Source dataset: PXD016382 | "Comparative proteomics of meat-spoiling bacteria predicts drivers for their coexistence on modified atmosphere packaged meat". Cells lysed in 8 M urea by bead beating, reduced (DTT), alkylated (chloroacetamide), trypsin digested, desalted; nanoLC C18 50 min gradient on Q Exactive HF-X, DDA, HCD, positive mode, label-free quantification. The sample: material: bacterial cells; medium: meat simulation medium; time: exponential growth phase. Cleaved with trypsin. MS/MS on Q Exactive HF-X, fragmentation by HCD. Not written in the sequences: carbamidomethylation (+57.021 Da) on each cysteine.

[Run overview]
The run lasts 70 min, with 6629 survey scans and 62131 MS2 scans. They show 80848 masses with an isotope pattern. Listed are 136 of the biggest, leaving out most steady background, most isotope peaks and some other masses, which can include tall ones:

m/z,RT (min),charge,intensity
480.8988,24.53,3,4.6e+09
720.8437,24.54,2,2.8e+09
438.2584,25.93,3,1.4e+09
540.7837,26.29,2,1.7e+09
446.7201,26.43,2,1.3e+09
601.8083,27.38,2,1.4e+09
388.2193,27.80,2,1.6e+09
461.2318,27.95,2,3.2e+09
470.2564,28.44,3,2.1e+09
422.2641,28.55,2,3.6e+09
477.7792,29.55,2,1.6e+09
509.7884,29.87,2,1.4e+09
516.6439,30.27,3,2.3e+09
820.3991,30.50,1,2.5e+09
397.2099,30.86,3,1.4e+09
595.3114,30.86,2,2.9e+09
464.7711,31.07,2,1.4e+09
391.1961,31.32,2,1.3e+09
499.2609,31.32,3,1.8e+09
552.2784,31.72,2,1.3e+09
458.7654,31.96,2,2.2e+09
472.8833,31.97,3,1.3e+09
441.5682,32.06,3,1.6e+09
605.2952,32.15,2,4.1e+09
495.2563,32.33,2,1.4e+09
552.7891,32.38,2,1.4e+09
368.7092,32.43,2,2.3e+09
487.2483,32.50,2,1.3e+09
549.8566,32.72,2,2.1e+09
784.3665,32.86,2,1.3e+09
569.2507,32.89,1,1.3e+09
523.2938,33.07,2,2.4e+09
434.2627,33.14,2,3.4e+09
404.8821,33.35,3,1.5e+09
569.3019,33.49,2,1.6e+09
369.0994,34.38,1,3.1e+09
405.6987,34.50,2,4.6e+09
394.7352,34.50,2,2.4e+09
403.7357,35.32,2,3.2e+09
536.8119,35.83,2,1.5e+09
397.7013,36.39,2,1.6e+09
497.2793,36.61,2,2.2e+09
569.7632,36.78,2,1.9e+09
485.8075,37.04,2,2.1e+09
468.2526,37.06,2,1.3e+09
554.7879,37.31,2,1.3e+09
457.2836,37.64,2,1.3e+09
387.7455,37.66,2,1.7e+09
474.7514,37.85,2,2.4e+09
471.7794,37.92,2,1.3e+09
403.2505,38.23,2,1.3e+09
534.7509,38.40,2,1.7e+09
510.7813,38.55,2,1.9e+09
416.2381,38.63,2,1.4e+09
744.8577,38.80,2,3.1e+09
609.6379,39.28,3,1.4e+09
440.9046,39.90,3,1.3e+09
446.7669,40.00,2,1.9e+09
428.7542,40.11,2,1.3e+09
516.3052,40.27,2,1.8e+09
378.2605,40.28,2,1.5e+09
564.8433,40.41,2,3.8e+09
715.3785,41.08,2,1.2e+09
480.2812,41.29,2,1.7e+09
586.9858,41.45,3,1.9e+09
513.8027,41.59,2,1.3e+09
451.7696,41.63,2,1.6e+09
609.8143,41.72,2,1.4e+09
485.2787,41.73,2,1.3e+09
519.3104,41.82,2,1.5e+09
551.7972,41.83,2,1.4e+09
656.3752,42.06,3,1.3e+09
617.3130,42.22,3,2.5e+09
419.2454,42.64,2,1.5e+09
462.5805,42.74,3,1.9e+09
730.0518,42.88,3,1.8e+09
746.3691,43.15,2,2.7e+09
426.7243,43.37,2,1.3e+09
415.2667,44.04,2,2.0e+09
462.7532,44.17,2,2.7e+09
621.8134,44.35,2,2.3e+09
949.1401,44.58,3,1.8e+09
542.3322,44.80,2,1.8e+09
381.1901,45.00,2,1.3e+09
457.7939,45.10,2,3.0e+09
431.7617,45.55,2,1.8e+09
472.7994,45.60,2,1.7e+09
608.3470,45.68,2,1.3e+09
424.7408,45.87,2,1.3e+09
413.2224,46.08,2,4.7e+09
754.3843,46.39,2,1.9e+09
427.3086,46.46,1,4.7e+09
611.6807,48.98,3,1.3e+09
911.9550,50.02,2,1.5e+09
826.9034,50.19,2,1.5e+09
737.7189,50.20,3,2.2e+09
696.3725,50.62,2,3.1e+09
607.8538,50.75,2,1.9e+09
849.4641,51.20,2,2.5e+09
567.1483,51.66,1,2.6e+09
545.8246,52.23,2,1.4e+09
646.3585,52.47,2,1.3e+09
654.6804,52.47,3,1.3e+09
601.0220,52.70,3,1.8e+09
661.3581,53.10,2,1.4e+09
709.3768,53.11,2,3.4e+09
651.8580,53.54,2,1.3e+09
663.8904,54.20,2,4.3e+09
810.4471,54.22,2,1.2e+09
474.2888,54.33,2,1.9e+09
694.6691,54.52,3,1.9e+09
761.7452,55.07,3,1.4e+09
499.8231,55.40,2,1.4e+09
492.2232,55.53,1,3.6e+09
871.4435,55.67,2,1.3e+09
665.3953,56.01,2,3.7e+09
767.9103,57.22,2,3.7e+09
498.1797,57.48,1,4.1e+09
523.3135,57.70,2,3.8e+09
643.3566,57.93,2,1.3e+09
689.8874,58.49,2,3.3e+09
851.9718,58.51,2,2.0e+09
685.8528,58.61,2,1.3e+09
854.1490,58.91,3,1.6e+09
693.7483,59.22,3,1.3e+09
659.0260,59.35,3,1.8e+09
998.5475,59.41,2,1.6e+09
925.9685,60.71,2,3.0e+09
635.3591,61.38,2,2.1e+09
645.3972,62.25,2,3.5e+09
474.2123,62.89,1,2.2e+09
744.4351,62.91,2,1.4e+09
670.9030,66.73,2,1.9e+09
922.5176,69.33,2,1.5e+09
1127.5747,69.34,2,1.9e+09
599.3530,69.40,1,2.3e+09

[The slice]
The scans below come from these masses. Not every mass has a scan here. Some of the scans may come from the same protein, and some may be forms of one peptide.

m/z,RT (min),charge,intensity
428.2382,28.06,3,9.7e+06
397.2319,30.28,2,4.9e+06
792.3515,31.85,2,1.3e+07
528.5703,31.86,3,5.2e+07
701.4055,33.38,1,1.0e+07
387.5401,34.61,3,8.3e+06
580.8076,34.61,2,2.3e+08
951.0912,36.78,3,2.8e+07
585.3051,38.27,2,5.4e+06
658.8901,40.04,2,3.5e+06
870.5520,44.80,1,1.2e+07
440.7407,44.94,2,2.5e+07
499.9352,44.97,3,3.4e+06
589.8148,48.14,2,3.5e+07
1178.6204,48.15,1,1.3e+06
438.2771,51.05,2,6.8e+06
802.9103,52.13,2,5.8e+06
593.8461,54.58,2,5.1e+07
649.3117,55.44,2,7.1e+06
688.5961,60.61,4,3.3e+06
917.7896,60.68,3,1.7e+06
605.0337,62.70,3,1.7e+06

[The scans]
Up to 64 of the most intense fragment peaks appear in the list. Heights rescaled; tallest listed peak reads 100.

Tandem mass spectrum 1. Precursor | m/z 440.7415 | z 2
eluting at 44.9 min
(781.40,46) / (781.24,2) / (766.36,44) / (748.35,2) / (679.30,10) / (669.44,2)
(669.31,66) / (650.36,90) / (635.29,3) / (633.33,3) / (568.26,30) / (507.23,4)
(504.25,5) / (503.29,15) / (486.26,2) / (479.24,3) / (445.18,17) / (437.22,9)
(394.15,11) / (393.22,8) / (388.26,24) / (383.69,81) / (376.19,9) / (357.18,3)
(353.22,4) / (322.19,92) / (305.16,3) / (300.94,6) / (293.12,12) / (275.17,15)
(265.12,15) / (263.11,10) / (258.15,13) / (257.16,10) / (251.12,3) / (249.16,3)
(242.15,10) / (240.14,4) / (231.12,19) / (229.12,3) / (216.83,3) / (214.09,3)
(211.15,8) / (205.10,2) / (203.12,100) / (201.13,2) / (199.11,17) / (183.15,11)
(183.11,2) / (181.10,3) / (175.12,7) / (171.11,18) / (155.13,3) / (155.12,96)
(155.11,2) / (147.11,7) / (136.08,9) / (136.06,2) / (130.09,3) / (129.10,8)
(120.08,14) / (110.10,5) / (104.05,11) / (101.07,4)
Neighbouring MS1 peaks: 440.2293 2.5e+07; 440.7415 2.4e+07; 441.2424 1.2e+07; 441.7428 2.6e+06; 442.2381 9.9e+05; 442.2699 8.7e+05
Matched peaks:
| m/z | ion |
|---|---|
| 147.11 | y1 +K |
| 275.17 | y2 +Q |
| 388.26 | y3 +L |
| 503.29 | y4 +D |
| 650.36 | y5 +F |
| 781.40 | y6 +M |
| 231.12 | b2 +VM |
| 129.10 | y1-H2O |
| 130.09 | y1-NH3 |
| 257.16 | y2-H2O |
| 258.15 | y2-NH3 |
| 633.33 | y5-NH3 |
| 203.12 | a2 |
| 357.18 | internal DLQ |
| 376.19 | internal FDL |
| 394.15 | internal MFD |
| 507.23 | internal MFDL |
| 101.07 | imm. Q |
| 104.05 | imm. M |
| 120.08 | imm. F |
Possible peptides:
  VMFDLQK (confident, 99%)
Probably co-isolated: IPTMDFR/2 at m/z 440.23, with y1 175.12, b2 211.15, y2 322.19, y3 437.22, y4 568.26, y5 669.31, y6 766.36

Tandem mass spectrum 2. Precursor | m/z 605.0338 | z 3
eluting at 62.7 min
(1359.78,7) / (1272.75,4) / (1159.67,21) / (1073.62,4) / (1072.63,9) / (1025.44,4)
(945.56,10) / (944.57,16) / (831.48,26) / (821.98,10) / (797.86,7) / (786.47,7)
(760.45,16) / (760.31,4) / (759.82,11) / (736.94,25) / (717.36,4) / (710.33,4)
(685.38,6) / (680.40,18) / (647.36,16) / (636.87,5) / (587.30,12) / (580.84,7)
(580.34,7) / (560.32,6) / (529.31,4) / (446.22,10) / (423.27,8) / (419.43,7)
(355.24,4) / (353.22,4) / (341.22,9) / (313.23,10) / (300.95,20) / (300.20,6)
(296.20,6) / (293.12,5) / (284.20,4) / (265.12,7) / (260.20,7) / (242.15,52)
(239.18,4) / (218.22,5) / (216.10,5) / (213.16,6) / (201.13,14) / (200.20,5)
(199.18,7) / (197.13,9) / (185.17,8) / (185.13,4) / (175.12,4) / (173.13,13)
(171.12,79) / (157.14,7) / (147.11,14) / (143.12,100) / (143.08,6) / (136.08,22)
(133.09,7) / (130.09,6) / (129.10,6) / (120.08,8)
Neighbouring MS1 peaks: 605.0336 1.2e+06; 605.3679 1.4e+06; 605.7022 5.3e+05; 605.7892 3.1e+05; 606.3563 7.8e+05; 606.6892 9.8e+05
Matched peaks:
| m/z | ion |
|---|---|
| 147.11 | y1 +K |
| 260.20 | y2 +I |
| 423.27 | y3 +Y |
| 560.32 | y4 +H |
| 647.36 | y5 +S |
| 760.45 | y6 +L |
| 831.48 | y7 +A |
| 944.57 | y8 +L |
| 1072.63 | y9 +Q |
| 1159.67 | y10 +S |
| 580.34 | y10++ |
| 1272.75 | y11 +L |
| 636.87 | y11++ |
| 1359.78 | y12 +S |
| 680.40 | y12++ |
| 736.94 | y13++ +L |
| 786.47 | y14++ +V |
| 821.98 | y15++ +A |
| 171.12 | b2 +GL |
| 242.15 | b3 +A |
| 341.22 | b4 +V |
| 129.10 | y1-H2O |
| 130.09 | y1-NH3 |
| 143.12 | a2 |
| 313.23 | a4 |
| 157.14 | internal LA-CO |
| 173.13 | internal LS-CO |
| 185.13 | internal LA |
| 185.17 | internal VL-CO |
| 201.13 | internal LS |
| 213.16 | internal VL |
| 216.10 | internal SQ |
| 284.20 | internal LAV |
| 300.20 | internal VLS |
| 136.08 | imm. Y |
Possible peptides:
  GLAVLSLSQLALSHYIK (confident, 99%)

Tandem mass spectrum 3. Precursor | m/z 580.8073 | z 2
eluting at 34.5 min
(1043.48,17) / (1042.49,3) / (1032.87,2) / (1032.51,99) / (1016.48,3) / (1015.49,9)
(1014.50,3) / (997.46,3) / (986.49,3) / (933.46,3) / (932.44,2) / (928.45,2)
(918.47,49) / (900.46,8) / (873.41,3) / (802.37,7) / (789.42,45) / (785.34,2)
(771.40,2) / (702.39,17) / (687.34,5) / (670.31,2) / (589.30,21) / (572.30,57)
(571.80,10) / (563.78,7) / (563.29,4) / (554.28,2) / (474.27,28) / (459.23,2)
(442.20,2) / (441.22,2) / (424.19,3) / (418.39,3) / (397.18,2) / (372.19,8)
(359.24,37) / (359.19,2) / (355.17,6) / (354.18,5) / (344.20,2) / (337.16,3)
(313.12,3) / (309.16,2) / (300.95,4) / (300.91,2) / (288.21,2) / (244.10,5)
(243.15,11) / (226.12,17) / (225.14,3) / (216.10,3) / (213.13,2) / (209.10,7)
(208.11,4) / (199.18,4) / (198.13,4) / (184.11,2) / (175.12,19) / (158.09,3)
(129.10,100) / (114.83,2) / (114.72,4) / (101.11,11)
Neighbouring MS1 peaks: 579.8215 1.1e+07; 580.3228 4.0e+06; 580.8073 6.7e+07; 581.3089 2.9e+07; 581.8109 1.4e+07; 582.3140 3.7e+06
Matched peaks:
| m/z | ion |
|---|---|
| 175.12 | y1 +R |
| 288.21 | y2 +L |
| 359.24 | y3 +A |
| 474.27 | y4 +D |
| 589.30 | y5 +D |
| 702.39 | y6 +L |
| 789.42 | y7 +S |
| 918.47 | y8 +E |
| 1032.51 | y9 +N |
| 243.15 | b2 +KN |
| 372.19 | b3 +E |
| 459.23 | b4 +S |
| 687.34 | b6 +LD |
| 802.37 | b7 +D |
| 873.41 | b8 +A |
| 986.49 | b9 +L |
| 158.09 | y1-NH3 |
| 771.40 | y7-H2O |
| 900.46 | y8-H2O |
| 1014.50 | y9-H2O |
| 1015.49 | y9-NH3 |
| 225.14 | b2-H2O |
| 226.12 | b2-NH3 |
| 354.18 | b3-H2O |
| 355.17 | b3-NH3 |
| 441.22 | b4-H2O |
| 442.20 | b4-NH3 |
| 670.31 | b6-NH3 |
| 785.34 | b7-NH3 |
| 101.11 | a1 |
| 344.20 | a3 |
| 571.80 | prec-H2O++ |
| 572.30 | prec-NH3++ |
| 216.10 | internal NE-CO |
| 244.10 | internal NE |
Possible peptides:
  KNESLDDALR (confident, 99%)

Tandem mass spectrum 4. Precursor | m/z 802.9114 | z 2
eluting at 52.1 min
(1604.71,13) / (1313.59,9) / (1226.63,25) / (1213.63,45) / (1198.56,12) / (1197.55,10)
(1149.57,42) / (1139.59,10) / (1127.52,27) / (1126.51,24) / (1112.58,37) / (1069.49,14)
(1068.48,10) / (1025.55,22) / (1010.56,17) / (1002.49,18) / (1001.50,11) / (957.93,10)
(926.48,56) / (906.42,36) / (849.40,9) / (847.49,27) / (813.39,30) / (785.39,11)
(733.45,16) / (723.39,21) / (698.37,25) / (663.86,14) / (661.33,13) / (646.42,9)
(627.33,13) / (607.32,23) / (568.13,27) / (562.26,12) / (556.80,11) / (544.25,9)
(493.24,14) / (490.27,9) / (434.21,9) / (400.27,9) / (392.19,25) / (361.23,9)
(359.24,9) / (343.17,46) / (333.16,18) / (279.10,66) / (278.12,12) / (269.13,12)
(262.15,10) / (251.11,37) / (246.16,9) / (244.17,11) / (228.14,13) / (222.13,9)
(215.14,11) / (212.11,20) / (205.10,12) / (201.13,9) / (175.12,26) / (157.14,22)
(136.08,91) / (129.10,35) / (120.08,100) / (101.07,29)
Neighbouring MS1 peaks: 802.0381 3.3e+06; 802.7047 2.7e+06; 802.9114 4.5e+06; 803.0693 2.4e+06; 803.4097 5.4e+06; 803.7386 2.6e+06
Matched peaks:
| m/z | ion |
|---|---|
| 175.12 | y1 +R |
| 262.15 | y2 +S |
| 361.23 | y3 +V |
| 490.27 | y4 +E |
| 627.33 | y5 +H |
| 698.37 | y6 +A |
| 813.39 | y7 +D |
| 926.48 | y8 +L |
| 1025.55 | y9 +V |
| 1112.58 | y10 +S |
| 556.80 | y10++ |
| 1213.63 | y11 +T |
| 607.32 | y11++ |
| 663.86 | y12++ +I |
| 279.10 | b2 +DY |
| 392.19 | b3 +I |
| 493.24 | b4 +T |
| 562.26 | b5-H2O |
| 661.33 | b6-H2O |
| 251.11 | a2 |
| 215.14 | internal IT |
| 136.08 | imm. Y |
Possible peptides:
  DYITSVLDAHEVSR (confident, 99%)

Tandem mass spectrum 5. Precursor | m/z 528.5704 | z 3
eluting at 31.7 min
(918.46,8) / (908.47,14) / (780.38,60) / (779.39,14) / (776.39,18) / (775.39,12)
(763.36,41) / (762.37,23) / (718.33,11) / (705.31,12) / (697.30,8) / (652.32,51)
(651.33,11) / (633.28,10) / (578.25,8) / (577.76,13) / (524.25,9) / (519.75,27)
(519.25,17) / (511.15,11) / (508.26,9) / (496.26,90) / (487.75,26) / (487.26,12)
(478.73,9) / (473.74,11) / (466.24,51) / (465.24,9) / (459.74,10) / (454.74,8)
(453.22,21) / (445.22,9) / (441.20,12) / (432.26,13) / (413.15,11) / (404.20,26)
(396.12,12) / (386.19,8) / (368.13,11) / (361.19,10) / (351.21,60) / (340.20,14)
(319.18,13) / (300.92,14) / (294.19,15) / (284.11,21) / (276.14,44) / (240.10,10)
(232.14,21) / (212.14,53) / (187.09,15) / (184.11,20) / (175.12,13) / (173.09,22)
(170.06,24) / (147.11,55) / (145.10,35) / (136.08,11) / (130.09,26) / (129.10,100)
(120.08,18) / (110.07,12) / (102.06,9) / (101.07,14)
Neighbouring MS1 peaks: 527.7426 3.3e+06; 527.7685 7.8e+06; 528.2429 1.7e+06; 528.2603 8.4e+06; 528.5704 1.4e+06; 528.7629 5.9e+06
Matched peaks:
| m/z | ion |
|---|---|
| 175.12 | y1 +R |
| 524.25 | y4 +SFD |
| 718.33 | y6 +GH |
| 441.20 | y7++ +Y |
| 577.76 | y10++ +ASD |
| 173.09 | b2 +TA |
| 633.28 | y11-NH3++ |
| 697.30 | y12-H2O++ |
| 145.10 | a2 |
| 101.07 | imm. Q |
| 102.06 | imm. E |
| 110.07 | imm. H |
| 120.08 | imm. F |
| 136.08 | imm. Y |
Possible peptides:
  TAEQASDYGHSFDR (probable, 90%)

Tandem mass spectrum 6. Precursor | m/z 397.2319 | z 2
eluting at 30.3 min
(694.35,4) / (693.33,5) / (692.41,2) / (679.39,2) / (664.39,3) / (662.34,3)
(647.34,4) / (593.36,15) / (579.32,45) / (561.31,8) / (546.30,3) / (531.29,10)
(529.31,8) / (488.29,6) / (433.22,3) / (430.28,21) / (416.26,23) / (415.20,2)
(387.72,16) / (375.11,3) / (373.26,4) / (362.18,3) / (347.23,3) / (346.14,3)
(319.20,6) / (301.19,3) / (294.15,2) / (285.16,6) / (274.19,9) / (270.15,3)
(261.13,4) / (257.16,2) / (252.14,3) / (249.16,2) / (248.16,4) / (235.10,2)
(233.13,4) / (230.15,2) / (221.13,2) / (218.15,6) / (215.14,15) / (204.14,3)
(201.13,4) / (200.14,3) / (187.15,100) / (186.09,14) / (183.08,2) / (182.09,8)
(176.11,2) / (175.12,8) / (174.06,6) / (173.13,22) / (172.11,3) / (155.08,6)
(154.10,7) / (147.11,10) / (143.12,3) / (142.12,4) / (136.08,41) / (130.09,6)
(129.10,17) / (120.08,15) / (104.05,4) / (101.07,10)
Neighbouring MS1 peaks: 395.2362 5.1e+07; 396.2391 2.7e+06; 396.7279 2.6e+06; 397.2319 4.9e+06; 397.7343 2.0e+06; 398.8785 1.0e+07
Matched peaks:
| m/z | ion |
|---|---|
| 147.11 | y1 +K |
| 218.15 | y2 +A |
| 319.20 | y3 +T |
| 416.26 | y4 +P |
| 579.32 | y5 +Y |
| 692.41 | y6 +I |
| 215.14 | b2 +TI |
| 647.34 | b6 |
| 129.10 | y1-H2O |
| 130.09 | y1-NH3 |
| 200.14 | y2-H2O |
| 201.13 | y2-NH3 |
| 301.19 | y3-H2O |
| 561.31 | y5-H2O |
| 187.15 | a2 |
| 233.13 | internal YP-CO |
| 252.14 | internal PTA-H2O |
| 261.13 | internal YP |
| 270.15 | internal PTA |
| 362.18 | internal YPT |
| 433.22 | internal YPTA |
| 136.08 | imm. Y |
Possible peptides:
  TIYPTAK (confident, 99%)

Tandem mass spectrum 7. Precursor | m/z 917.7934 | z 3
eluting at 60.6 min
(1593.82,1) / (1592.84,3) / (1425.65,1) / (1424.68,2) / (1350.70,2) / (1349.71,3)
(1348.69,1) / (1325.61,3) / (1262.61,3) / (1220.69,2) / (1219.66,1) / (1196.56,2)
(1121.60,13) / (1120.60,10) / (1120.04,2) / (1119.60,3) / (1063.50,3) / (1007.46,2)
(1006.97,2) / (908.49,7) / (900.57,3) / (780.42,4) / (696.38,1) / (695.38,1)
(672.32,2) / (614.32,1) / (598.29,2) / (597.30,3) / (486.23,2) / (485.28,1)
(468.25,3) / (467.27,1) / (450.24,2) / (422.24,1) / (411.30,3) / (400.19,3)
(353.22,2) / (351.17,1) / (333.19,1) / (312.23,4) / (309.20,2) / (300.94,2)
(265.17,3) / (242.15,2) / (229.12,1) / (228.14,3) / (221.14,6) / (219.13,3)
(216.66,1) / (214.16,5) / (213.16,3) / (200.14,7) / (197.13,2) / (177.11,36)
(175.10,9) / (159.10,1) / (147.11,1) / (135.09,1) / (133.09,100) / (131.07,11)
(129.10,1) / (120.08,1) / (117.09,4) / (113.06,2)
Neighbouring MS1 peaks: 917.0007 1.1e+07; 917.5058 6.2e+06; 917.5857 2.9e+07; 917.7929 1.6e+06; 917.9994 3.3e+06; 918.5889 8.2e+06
Matched peaks:
| m/z | ion |
|---|---|
| 1006.97 | y18++ |
| 1063.50 | y19++ +I |
| 1120.04 | y20++ +I |
| 1262.61 | y23++ +GDI |
| 228.14 | b2 +NI |
| 400.19 | b4 +GD |
| 200.14 | a2 |
| 120.08 | imm. F |
Possible peptides:
  NIGDIIISVDKTAEQASDYGHSFDR (possible, 60%)
  something unlisted (possible, 40%)
Probably co-isolated: VLVVVESDNDFATLSAR/2 at m/z 917.99, with b2 213.16, b3 312.23, y3 333.19, b4 411.30, y11 1196.56, y12 1325.61, y13 1424.68

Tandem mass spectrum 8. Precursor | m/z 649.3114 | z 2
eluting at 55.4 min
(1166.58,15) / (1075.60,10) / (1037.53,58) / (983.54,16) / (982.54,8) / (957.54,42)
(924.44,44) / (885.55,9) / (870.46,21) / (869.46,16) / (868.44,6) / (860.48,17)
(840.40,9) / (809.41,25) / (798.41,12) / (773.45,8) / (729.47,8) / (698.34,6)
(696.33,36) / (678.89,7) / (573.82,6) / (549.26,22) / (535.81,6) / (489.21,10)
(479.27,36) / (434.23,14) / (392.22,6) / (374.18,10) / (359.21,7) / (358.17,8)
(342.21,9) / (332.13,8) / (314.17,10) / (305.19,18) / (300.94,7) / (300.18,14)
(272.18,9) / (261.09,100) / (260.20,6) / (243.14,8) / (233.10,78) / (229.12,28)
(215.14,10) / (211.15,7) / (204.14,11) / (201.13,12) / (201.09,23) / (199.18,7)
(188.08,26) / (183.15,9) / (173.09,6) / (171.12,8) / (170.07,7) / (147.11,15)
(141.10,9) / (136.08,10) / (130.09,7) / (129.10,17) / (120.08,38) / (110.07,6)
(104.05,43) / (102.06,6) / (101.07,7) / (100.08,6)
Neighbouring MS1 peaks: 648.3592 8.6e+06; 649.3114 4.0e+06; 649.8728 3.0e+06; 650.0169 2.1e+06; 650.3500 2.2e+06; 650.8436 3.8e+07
Matched peaks:
| m/z | ion |
|---|---|
| 147.11 | y1 +K |
| 204.14 | y2 +G |
| 305.19 | y3 +T |
| 434.23 | y4 +E |
| 549.26 | y5 +D |
| 696.33 | y6 +F |
| 809.41 | y7 +L |
| 924.44 | y8 +D |
| 1037.53 | y9 +L |
| 1166.58 | y10 +E |
| 261.09 | b2 +ME |
| 374.18 | b3 +L |
| 489.21 | b4 +D |
| 129.10 | y1-H2O |
| 130.09 | y1-NH3 |
| 233.10 | a2 |
| 201.13 | internal LD-CO |
| 215.14 | internal EL-CO |
| 229.12 | internal LD |
| 243.14 | internal EL |
| 342.21 | internal LDL |
| 358.17 | internal ELD |
| 102.06 | imm. E |
| 104.05 | imm. M |
| 120.08 | imm. F |
Possible peptides:
  MELDLFDETGK (confident, 99%)

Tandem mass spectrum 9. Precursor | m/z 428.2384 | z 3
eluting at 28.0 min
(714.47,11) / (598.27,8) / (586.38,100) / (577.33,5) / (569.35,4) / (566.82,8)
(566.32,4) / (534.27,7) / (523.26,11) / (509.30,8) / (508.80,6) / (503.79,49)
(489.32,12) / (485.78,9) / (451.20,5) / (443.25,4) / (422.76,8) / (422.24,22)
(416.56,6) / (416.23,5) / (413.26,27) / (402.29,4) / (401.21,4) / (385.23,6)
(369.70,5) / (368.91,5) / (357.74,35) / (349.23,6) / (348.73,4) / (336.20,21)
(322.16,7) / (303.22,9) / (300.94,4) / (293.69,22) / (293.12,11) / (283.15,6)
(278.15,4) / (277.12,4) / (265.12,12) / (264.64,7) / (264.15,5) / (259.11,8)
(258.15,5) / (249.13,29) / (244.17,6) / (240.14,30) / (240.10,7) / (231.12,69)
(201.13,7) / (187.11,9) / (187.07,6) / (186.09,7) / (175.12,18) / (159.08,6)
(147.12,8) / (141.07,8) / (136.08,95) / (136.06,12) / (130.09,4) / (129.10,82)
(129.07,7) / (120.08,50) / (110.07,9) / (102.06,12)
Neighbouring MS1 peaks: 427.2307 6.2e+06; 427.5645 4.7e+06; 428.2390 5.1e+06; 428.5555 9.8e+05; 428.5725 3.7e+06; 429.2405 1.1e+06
Matched peaks:
| m/z | ion |
|---|---|
| 175.12 | y1 +R |
| 303.22 | y2 +K |
| 402.29 | y3 +V |
| 489.32 | y4 +S |
| 586.38 | y5 +P |
| 293.69 | y5++ |
| 714.47 | y6 +K |
| 357.74 | y6++ |
| 503.79 | y8++ +YE |
| 336.20 | y8+++ |
| 577.33 | y9++ +F |
| 277.12 | b2 +EF |
| 348.73 | y6-H2O++ |
| 349.23 | y6-NH3++ |
| 413.26 | y7-H2O++ |
| 259.11 | b2-H2O |
| 102.06 | a1 |
| 249.13 | a2 |
| 422.24 | prec-H2O+++ |
| 187.11 | internal SV |
| 265.12 | internal YE-CO |
| 293.12 | internal YE |
| 120.08 | imm. F |
| 136.08 | imm. Y |
Possible peptides:
  EFYEKPSVKR (confident, 99%)

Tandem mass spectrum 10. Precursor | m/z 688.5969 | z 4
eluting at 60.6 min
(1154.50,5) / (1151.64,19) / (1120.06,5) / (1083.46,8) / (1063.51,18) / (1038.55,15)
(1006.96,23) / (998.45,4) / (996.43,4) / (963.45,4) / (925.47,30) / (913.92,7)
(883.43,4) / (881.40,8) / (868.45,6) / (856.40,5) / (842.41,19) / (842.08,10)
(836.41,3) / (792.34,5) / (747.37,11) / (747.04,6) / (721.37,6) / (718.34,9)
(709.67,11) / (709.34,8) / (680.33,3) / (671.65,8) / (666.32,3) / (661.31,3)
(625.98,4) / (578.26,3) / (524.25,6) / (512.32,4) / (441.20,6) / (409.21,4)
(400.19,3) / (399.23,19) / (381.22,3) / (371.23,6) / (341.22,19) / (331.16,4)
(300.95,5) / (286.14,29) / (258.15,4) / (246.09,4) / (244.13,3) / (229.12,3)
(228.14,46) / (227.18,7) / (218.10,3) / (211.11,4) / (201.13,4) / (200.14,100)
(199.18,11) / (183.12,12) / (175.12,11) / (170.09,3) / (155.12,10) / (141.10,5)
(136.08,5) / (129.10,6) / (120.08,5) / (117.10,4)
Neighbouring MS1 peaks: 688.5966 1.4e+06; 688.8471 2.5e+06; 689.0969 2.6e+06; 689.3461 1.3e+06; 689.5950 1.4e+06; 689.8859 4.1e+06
Against scan 5, the neutral mass is about 1167.67 Da heavier. Recurring here: scan 5's y1, y4, y6 and y7++.
Matched peaks:
| m/z | ion |
|---|---|
| 175.12 | y1 +R |
| 524.25 | y4 +SFD |
| 661.31 | y5 +H |
| 331.16 | y5++ |
| 718.34 | y6 +G |
| 881.40 | y7 +Y |
| 441.20 | y7++ |
| 996.43 | y8 +D |
| 1083.46 | y9 +S |
| 1154.50 | y10 +A |
| 792.34 | y14++ |
| 856.40 | y15++ +K |
| 913.92 | y16++ +D |
| 963.45 | y17++ +V |
| 1006.96 | y18++ +S |
| 671.65 | y18+++ |
| 1063.51 | y19++ +I |
| 709.34 | y19+++ |
| 1120.06 | y20++ +I |
| 747.04 | y20+++ |
| 842.08 | y23+++ +GDI |
| 228.14 | b2 +NI |
| 400.19 | b4 +GD |
| 998.45 | y18-NH3++ |
| 211.11 | b2-NH3 |
| 1151.64 | b11-NH3 |
| 200.14 | a2 |
| 183.12 | internal IS-H2O |
| 199.18 | internal II-CO |
| 201.13 | internal IS |
| 227.18 | internal II |
| 229.12 | internal DI |
| 244.13 | internal DK |
| 286.14 | internal IGD |
| 399.23 | internal IGDI |
| 120.08 | imm. F |
| 136.08 | imm. Y |
| 709.67 | y19+++ M+1 |
| 747.37 | y20+++ M+1 |
| 842.41 | y23+++ M+1 |
Possible peptides:
  NIGDIIISVDKTAEQASDYGHSFDR (confident, 99%)

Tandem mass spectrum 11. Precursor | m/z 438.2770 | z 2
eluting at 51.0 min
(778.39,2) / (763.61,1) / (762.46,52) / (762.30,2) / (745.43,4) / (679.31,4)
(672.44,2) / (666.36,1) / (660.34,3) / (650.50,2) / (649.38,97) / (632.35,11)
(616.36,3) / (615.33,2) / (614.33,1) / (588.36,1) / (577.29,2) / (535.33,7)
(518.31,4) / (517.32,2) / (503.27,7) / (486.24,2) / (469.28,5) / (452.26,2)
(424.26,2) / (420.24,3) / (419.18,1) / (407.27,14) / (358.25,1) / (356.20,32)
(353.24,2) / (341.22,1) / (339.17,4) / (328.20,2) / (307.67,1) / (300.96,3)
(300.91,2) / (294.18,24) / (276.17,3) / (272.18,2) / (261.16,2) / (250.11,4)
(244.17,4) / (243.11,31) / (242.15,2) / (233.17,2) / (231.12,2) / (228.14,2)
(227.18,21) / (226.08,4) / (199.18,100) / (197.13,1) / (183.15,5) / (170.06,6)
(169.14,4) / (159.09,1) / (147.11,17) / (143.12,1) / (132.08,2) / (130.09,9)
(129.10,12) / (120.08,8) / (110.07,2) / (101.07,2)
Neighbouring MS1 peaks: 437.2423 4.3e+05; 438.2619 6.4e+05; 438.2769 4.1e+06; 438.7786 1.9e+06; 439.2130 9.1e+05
Matched peaks:
| m/z | ion |
|---|---|
| 147.11 | y1 +K |
| 294.18 | y2 +F |
| 407.27 | y3 +L |
| 535.33 | y4 +Q |
| 649.38 | y5 +N |
| 762.46 | y6 +L |
| 227.18 | b2 +LL |
| 341.22 | b3 +N |
| 469.28 | b4 +Q |
| 129.10 | y1-H2O |
| 130.09 | y1-NH3 |
| 276.17 | y2-H2O |
| 517.32 | y4-H2O |
| 518.31 | y4-NH3 |
| 632.35 | y5-NH3 |
| 745.43 | y6-NH3 |
| 452.26 | b4-NH3 |
| 199.18 | a2 |
| 228.14 | internal LN |
| 233.17 | internal LF-CO |
| 242.15 | internal QL |
| 243.11 | internal NQ |
| 261.16 | internal LF |
| 356.20 | internal LNQ |
| 503.27 | internal NQLF |
| 101.07 | imm. Q |
| 120.08 | imm. F |
Possible peptides:
  LLNQLFK (confident, 99%)

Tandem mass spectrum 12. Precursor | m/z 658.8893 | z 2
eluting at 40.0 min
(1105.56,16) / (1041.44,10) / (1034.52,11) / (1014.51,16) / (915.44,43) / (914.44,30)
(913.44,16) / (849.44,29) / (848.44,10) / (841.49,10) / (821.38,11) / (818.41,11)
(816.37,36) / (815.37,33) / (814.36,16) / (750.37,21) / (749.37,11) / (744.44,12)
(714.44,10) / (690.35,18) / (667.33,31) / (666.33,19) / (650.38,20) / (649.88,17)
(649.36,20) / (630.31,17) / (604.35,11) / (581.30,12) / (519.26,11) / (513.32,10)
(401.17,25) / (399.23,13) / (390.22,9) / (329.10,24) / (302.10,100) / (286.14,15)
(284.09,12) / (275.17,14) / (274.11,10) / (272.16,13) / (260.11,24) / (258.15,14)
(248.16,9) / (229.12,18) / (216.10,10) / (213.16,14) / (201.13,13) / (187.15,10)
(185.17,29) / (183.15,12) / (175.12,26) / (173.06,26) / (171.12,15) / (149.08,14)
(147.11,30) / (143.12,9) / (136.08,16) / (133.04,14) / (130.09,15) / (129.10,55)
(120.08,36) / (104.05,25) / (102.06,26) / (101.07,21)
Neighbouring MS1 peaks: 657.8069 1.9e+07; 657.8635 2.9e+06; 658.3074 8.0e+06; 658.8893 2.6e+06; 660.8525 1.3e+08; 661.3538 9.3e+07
Matched peaks:
| m/z | ion |
|---|---|
| 147.11 | y1 +K |
| 248.16 | y2 +T |
| 399.23 | b3 +RLE |
| 129.10 | y1-H2O |
| 130.09 | y1-NH3 |
| 649.88 | prec-H2O++ |
| 650.38 | prec-H2O++ M+1 |
Possible peptides:
  RLELQLTQSTK (probable, 90%)

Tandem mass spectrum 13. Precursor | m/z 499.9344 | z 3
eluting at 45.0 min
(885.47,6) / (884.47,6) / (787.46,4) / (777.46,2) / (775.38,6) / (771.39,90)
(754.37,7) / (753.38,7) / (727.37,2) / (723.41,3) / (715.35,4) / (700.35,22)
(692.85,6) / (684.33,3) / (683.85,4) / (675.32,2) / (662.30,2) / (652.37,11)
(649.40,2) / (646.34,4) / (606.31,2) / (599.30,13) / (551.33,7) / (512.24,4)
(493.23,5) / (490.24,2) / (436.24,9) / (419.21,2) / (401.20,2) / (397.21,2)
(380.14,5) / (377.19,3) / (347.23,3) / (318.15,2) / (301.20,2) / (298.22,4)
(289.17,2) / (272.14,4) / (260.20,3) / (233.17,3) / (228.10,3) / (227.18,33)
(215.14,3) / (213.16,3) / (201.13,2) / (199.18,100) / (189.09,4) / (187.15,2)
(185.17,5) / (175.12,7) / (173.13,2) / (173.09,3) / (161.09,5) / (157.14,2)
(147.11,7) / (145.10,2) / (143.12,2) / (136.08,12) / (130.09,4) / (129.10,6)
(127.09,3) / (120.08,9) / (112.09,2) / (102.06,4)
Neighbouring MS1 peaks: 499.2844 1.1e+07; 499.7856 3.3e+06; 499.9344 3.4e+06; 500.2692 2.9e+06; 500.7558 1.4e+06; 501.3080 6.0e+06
Matched peaks:
| m/z | ion |
|---|---|
| 147.11 | y1 +K |
| 260.20 | y2 +L |
| 347.23 | y3 +S |
| 551.33 | y5 +GF |
| 652.37 | y6 +T |
| 723.41 | y7 +A |
| 692.85 | y12++ |
| 646.34 | b5 |
| 775.38 | b6 +E |
| 129.10 | y1-H2O |
| 130.09 | y1-NH3 |
| 683.85 | y12-H2O++ |
| 201.13 | a2 |
| 102.06 | imm. E |
| 112.09 | imm. R-NH3 |
| 120.08 | imm. F |
Possible peptides:
  IDRFNEATGFSLK (probable, 90%)
Probably co-isolated: LIATYFNR/2 at m/z 499.28, with y1 175.12, b2 227.18, y2 289.17, b3 298.22, y3 436.24, y4 599.30, y5 700.35, y6 771.39, y7 884.47

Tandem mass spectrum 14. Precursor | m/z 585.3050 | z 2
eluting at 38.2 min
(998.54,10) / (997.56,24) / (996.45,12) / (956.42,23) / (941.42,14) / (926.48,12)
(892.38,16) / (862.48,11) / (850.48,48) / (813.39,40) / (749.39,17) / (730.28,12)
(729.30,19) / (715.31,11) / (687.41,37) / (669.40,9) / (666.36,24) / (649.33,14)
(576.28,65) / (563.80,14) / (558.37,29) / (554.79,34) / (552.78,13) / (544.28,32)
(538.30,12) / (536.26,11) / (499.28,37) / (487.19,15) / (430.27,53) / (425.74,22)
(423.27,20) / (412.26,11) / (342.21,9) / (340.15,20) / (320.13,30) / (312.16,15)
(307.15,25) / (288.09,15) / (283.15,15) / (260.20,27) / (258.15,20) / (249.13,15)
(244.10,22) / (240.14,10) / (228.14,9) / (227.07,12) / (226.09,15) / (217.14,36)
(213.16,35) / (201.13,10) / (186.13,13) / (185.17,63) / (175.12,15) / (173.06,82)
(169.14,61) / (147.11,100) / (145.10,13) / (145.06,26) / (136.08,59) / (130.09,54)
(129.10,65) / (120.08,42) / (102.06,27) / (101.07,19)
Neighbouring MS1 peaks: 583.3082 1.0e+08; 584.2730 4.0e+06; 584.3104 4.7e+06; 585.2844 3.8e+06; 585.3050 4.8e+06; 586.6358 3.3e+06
Matched peaks:
| m/z | ion |
|---|---|
| 147.11 | y1 +K |
| 430.27 | y4 +PSV |
| 558.37 | y5 +K |
| 687.41 | y6 +E |
| 850.48 | y7 +Y |
| 425.74 | y7++ |
| 499.28 | y8++ +F |
| 173.06 | b1 +[+43.0058]-E |
| 320.13 | b2 +F |
| 129.10 | y1-H2O |
| 130.09 | y1-NH3 |
| 412.26 | y4-H2O |
| 669.40 | y6-H2O |
| 145.06 | a1 |
| 240.14 | internal EK-H2O |
| 258.15 | internal EK |
| 102.06 | imm. E |
| 120.08 | imm. F |
| 136.08 | imm. Y |
Possible peptides:
  [+43.0058]-EFYEKPSVK (probable, 90%)

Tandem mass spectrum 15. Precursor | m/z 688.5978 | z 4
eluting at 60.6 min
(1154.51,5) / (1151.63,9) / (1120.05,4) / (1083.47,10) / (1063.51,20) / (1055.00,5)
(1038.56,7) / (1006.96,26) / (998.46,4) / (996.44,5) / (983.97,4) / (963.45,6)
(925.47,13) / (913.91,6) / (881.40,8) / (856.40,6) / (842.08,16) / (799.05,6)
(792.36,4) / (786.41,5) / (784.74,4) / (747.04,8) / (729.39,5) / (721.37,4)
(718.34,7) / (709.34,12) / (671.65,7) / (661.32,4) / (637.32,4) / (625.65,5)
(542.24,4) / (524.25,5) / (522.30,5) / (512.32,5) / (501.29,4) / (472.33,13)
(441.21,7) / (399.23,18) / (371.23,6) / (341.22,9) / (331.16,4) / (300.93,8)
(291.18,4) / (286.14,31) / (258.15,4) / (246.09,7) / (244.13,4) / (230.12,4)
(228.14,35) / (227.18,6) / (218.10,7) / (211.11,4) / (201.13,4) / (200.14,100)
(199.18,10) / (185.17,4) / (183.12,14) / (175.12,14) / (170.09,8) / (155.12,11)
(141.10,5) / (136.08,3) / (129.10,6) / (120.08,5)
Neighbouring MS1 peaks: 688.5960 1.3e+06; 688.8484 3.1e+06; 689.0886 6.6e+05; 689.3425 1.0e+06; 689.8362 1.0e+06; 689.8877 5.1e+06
The same precursor as scan 10 and at about the same time. Recurring here: scan 10's y17++, y18++, y18+++, y19++, y19+++, y20++, y20+++ and y23+++.
Matched peaks:
| m/z | ion |
|---|---|
| 175.12 | y1 +R |
| 524.25 | y4 +SFD |
| 661.32 | y5 +H |
| 331.16 | y5++ |
| 718.34 | y6 +G |
| 881.40 | y7 +Y |
| 441.21 | y7++ |
| 996.44 | y8 +D |
| 1083.47 | y9 +S |
| 542.24 | y9++ |
| 1154.51 | y10 +A |
| 792.36 | y14++ |
| 856.40 | y15++ +K |
| 913.91 | y16++ +D |
| 963.45 | y17++ +V |
| 1006.96 | y18++ +S |
| 671.65 | y18+++ |
| 1063.51 | y19++ +I |
| 709.34 | y19+++ |
| 1120.05 | y20++ +I |
| 747.04 | y20+++ |
| 784.74 | y21+++ +I |
| 842.08 | y23+++ +GD |
| 228.14 | b2 +NI |
| 998.46 | y18-NH3++ |
| 1055.00 | y19-NH3++ |
| 211.11 | b2-NH3 |
| 200.14 | a2 |
| 183.12 | internal IS-H2O |
| 199.18 | internal II-CO |
| 201.13 | internal IS |
| 227.18 | internal II |
| 244.13 | internal DK |
| 286.14 | internal IGD |
| 399.23 | internal IGDI |
| 120.08 | imm. F |
| 136.08 | imm. Y |
Possible peptides:
  NIGDIIISVDKTAEQASDYGHSFDR (confident, 99%)

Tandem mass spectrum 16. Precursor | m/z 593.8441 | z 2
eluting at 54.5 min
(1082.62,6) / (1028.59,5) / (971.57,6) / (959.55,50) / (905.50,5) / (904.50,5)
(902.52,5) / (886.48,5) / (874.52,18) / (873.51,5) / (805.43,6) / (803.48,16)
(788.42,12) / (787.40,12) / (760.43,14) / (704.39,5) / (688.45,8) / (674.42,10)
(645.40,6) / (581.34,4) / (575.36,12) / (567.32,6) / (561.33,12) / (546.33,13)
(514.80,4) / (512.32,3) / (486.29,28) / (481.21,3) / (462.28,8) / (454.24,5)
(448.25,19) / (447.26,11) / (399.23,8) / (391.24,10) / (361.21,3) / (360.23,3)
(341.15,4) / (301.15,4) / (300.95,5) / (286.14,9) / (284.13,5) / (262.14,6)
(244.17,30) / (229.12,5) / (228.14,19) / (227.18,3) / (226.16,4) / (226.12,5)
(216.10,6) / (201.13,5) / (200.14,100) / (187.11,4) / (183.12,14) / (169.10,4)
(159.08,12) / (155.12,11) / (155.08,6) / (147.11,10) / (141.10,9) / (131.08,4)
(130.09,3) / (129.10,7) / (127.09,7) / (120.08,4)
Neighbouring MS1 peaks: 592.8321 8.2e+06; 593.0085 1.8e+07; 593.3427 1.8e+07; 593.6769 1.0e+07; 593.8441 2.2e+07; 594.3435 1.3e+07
Matched peaks:
| m/z | ion |
|---|---|
| 147.11 | y1 +K |
| 262.14 | y2 +D |
| 361.21 | y3 +V |
| 448.25 | y4 +S |
| 561.33 | y5 +I |
| 674.42 | y6 +I |
| 902.52 | y8 +DI |
| 959.55 | y9 +G |
| 228.14 | b2 +NI |
| 129.10 | y1-H2O |
| 130.09 | y1-NH3 |
| 200.14 | a2 |
| 286.14 | internal IGD |
| 399.23 | internal IGDI |
Possible peptides:
  NIGDIIISVDK (confident, 99%)
Probably co-isolated: TGGPADILAFPK/2 at m/z 593.84, with b2 159.08, b3 216.10, y2 244.17, y3 391.24, y4 462.28, y5 575.36, y6 688.45, y7 803.48, y8 874.52, y9 971.57, y10 1028.59

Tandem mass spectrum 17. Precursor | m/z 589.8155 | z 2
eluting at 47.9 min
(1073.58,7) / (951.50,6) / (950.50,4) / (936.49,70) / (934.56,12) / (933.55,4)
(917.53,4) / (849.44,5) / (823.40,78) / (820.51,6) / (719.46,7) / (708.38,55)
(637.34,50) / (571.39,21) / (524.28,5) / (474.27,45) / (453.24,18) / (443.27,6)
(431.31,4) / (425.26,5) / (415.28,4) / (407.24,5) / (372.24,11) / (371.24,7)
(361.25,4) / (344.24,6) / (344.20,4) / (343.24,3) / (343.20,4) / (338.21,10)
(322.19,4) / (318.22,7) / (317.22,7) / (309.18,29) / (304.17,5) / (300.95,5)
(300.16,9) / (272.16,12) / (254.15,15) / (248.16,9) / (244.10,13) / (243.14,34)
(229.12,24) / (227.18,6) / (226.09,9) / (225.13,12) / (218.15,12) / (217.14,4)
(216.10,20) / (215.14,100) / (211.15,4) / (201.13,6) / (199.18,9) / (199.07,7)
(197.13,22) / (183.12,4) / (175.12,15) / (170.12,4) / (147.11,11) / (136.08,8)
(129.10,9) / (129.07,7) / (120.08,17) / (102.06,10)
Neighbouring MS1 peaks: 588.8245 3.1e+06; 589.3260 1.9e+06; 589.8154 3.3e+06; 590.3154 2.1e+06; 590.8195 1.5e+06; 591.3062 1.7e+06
Matched peaks:
| m/z | ion |
|---|---|
| 175.12 | y1 +R |
| 304.17 | y2 +E |
| 474.27 | y4 +GL |
| 637.34 | y5 +Y |
| 708.38 | y6 +A |
| 823.40 | y7 +D |
| 936.49 | y8 +L |
| 243.14 | b2 +EI |
| 225.13 | b2-H2O |
| 338.21 | b3-H2O |
| 453.24 | b4-H2O |
| 524.28 | b5-H2O |
| 102.06 | a1 |
| 215.14 | a2 |
| 199.18 | internal IL-CO |
| 201.13 | internal LD-CO |
| 227.18 | internal IL |
| 229.12 | internal LD |
| 300.16 | internal LDA |
| 136.08 | imm. Y |
Possible peptides:
  EILDAYGLER (confident, 99%)

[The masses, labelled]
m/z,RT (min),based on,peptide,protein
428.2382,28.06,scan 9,EFYEKPSVKR,rpsU
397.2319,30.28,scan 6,TIYPTAK,Helix-turn-helix domain-containing protein (A0AAW9K7L0)
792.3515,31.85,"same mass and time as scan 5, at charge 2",TAEQASDYGHSFDR,ybeY
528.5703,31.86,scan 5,TAEQASDYGHSFDR,ybeY
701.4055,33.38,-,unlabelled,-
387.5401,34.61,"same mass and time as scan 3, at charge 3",KNESLDDALR,rpsU
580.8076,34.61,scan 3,KNESLDDALR,rpsU
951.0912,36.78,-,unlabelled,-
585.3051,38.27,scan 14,[+43.0058]-EFYEKPSVK,rpsU
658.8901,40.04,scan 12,RLELQLTQSTK,Magnesium transporter CorA family protein (A0AAW9JXF9)
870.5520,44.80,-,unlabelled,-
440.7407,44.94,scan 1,VMFDLQK,ybeY
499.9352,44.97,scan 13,IDRFNEATGFSLK,Helix-turn-helix domain-containing protein (A0AAW9K7L0)
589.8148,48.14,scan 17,EILDAYGLER,ybeY
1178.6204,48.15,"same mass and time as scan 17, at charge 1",EILDAYGLER,ybeY
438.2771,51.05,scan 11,LLNQLFK,Helix-turn-helix domain-containing protein (A0AAW9K7L0)
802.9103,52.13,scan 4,DYITSVLDAHEVSR,Magnesium transporter CorA family protein (A0AAW9JXF9)
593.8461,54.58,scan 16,NIGDIIISVDK,ybeY
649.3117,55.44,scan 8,MELDLFDETGK,ybeY
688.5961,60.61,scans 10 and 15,NIGDIIISVDKTAEQASDYGHSFDR,ybeY
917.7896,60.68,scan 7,NIGDIIISVDKTAEQASDYGHSFDR (uncertain),"ybeY, if the peptide is right"
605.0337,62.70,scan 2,GLAVLSLSQLALSHYIK,Helix-turn-helix domain-containing protein (A0AAW9K7L0)

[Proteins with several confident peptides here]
- Scans 1, 5, 8, 10, 15, 16 and 17: 6 peptides of Endoribonuclease YbeY (ybeY, A0AAW9JR40). These scans cover residues 1-11, 92-116 and 142-158 of its 158 residues. Scan 7 may belong here too.
- Scans 2, 6, 11 and 13: 4 peptides of Helix-turn-helix domain-containing protein (RAK27_12105, A0AAW9K7L0). These scans cover residues 8-14, 49-55, 193-209 and 263-275 of its 288 residues.
- Scans 3, 9 and 14: 3 peptides of Small ribosomal subunit protein bS21 (rpsU, A0AAW9JRR1). These scans cover residues 8-17 and 36-45 of its 57 residues.
- Scans 4 and 12: 2 peptides of Magnesium transporter CorA family protein (RAK27_06585, A0AAW9JXF9). These scans cover residues 47-60 and 162-172 of its 318 residues.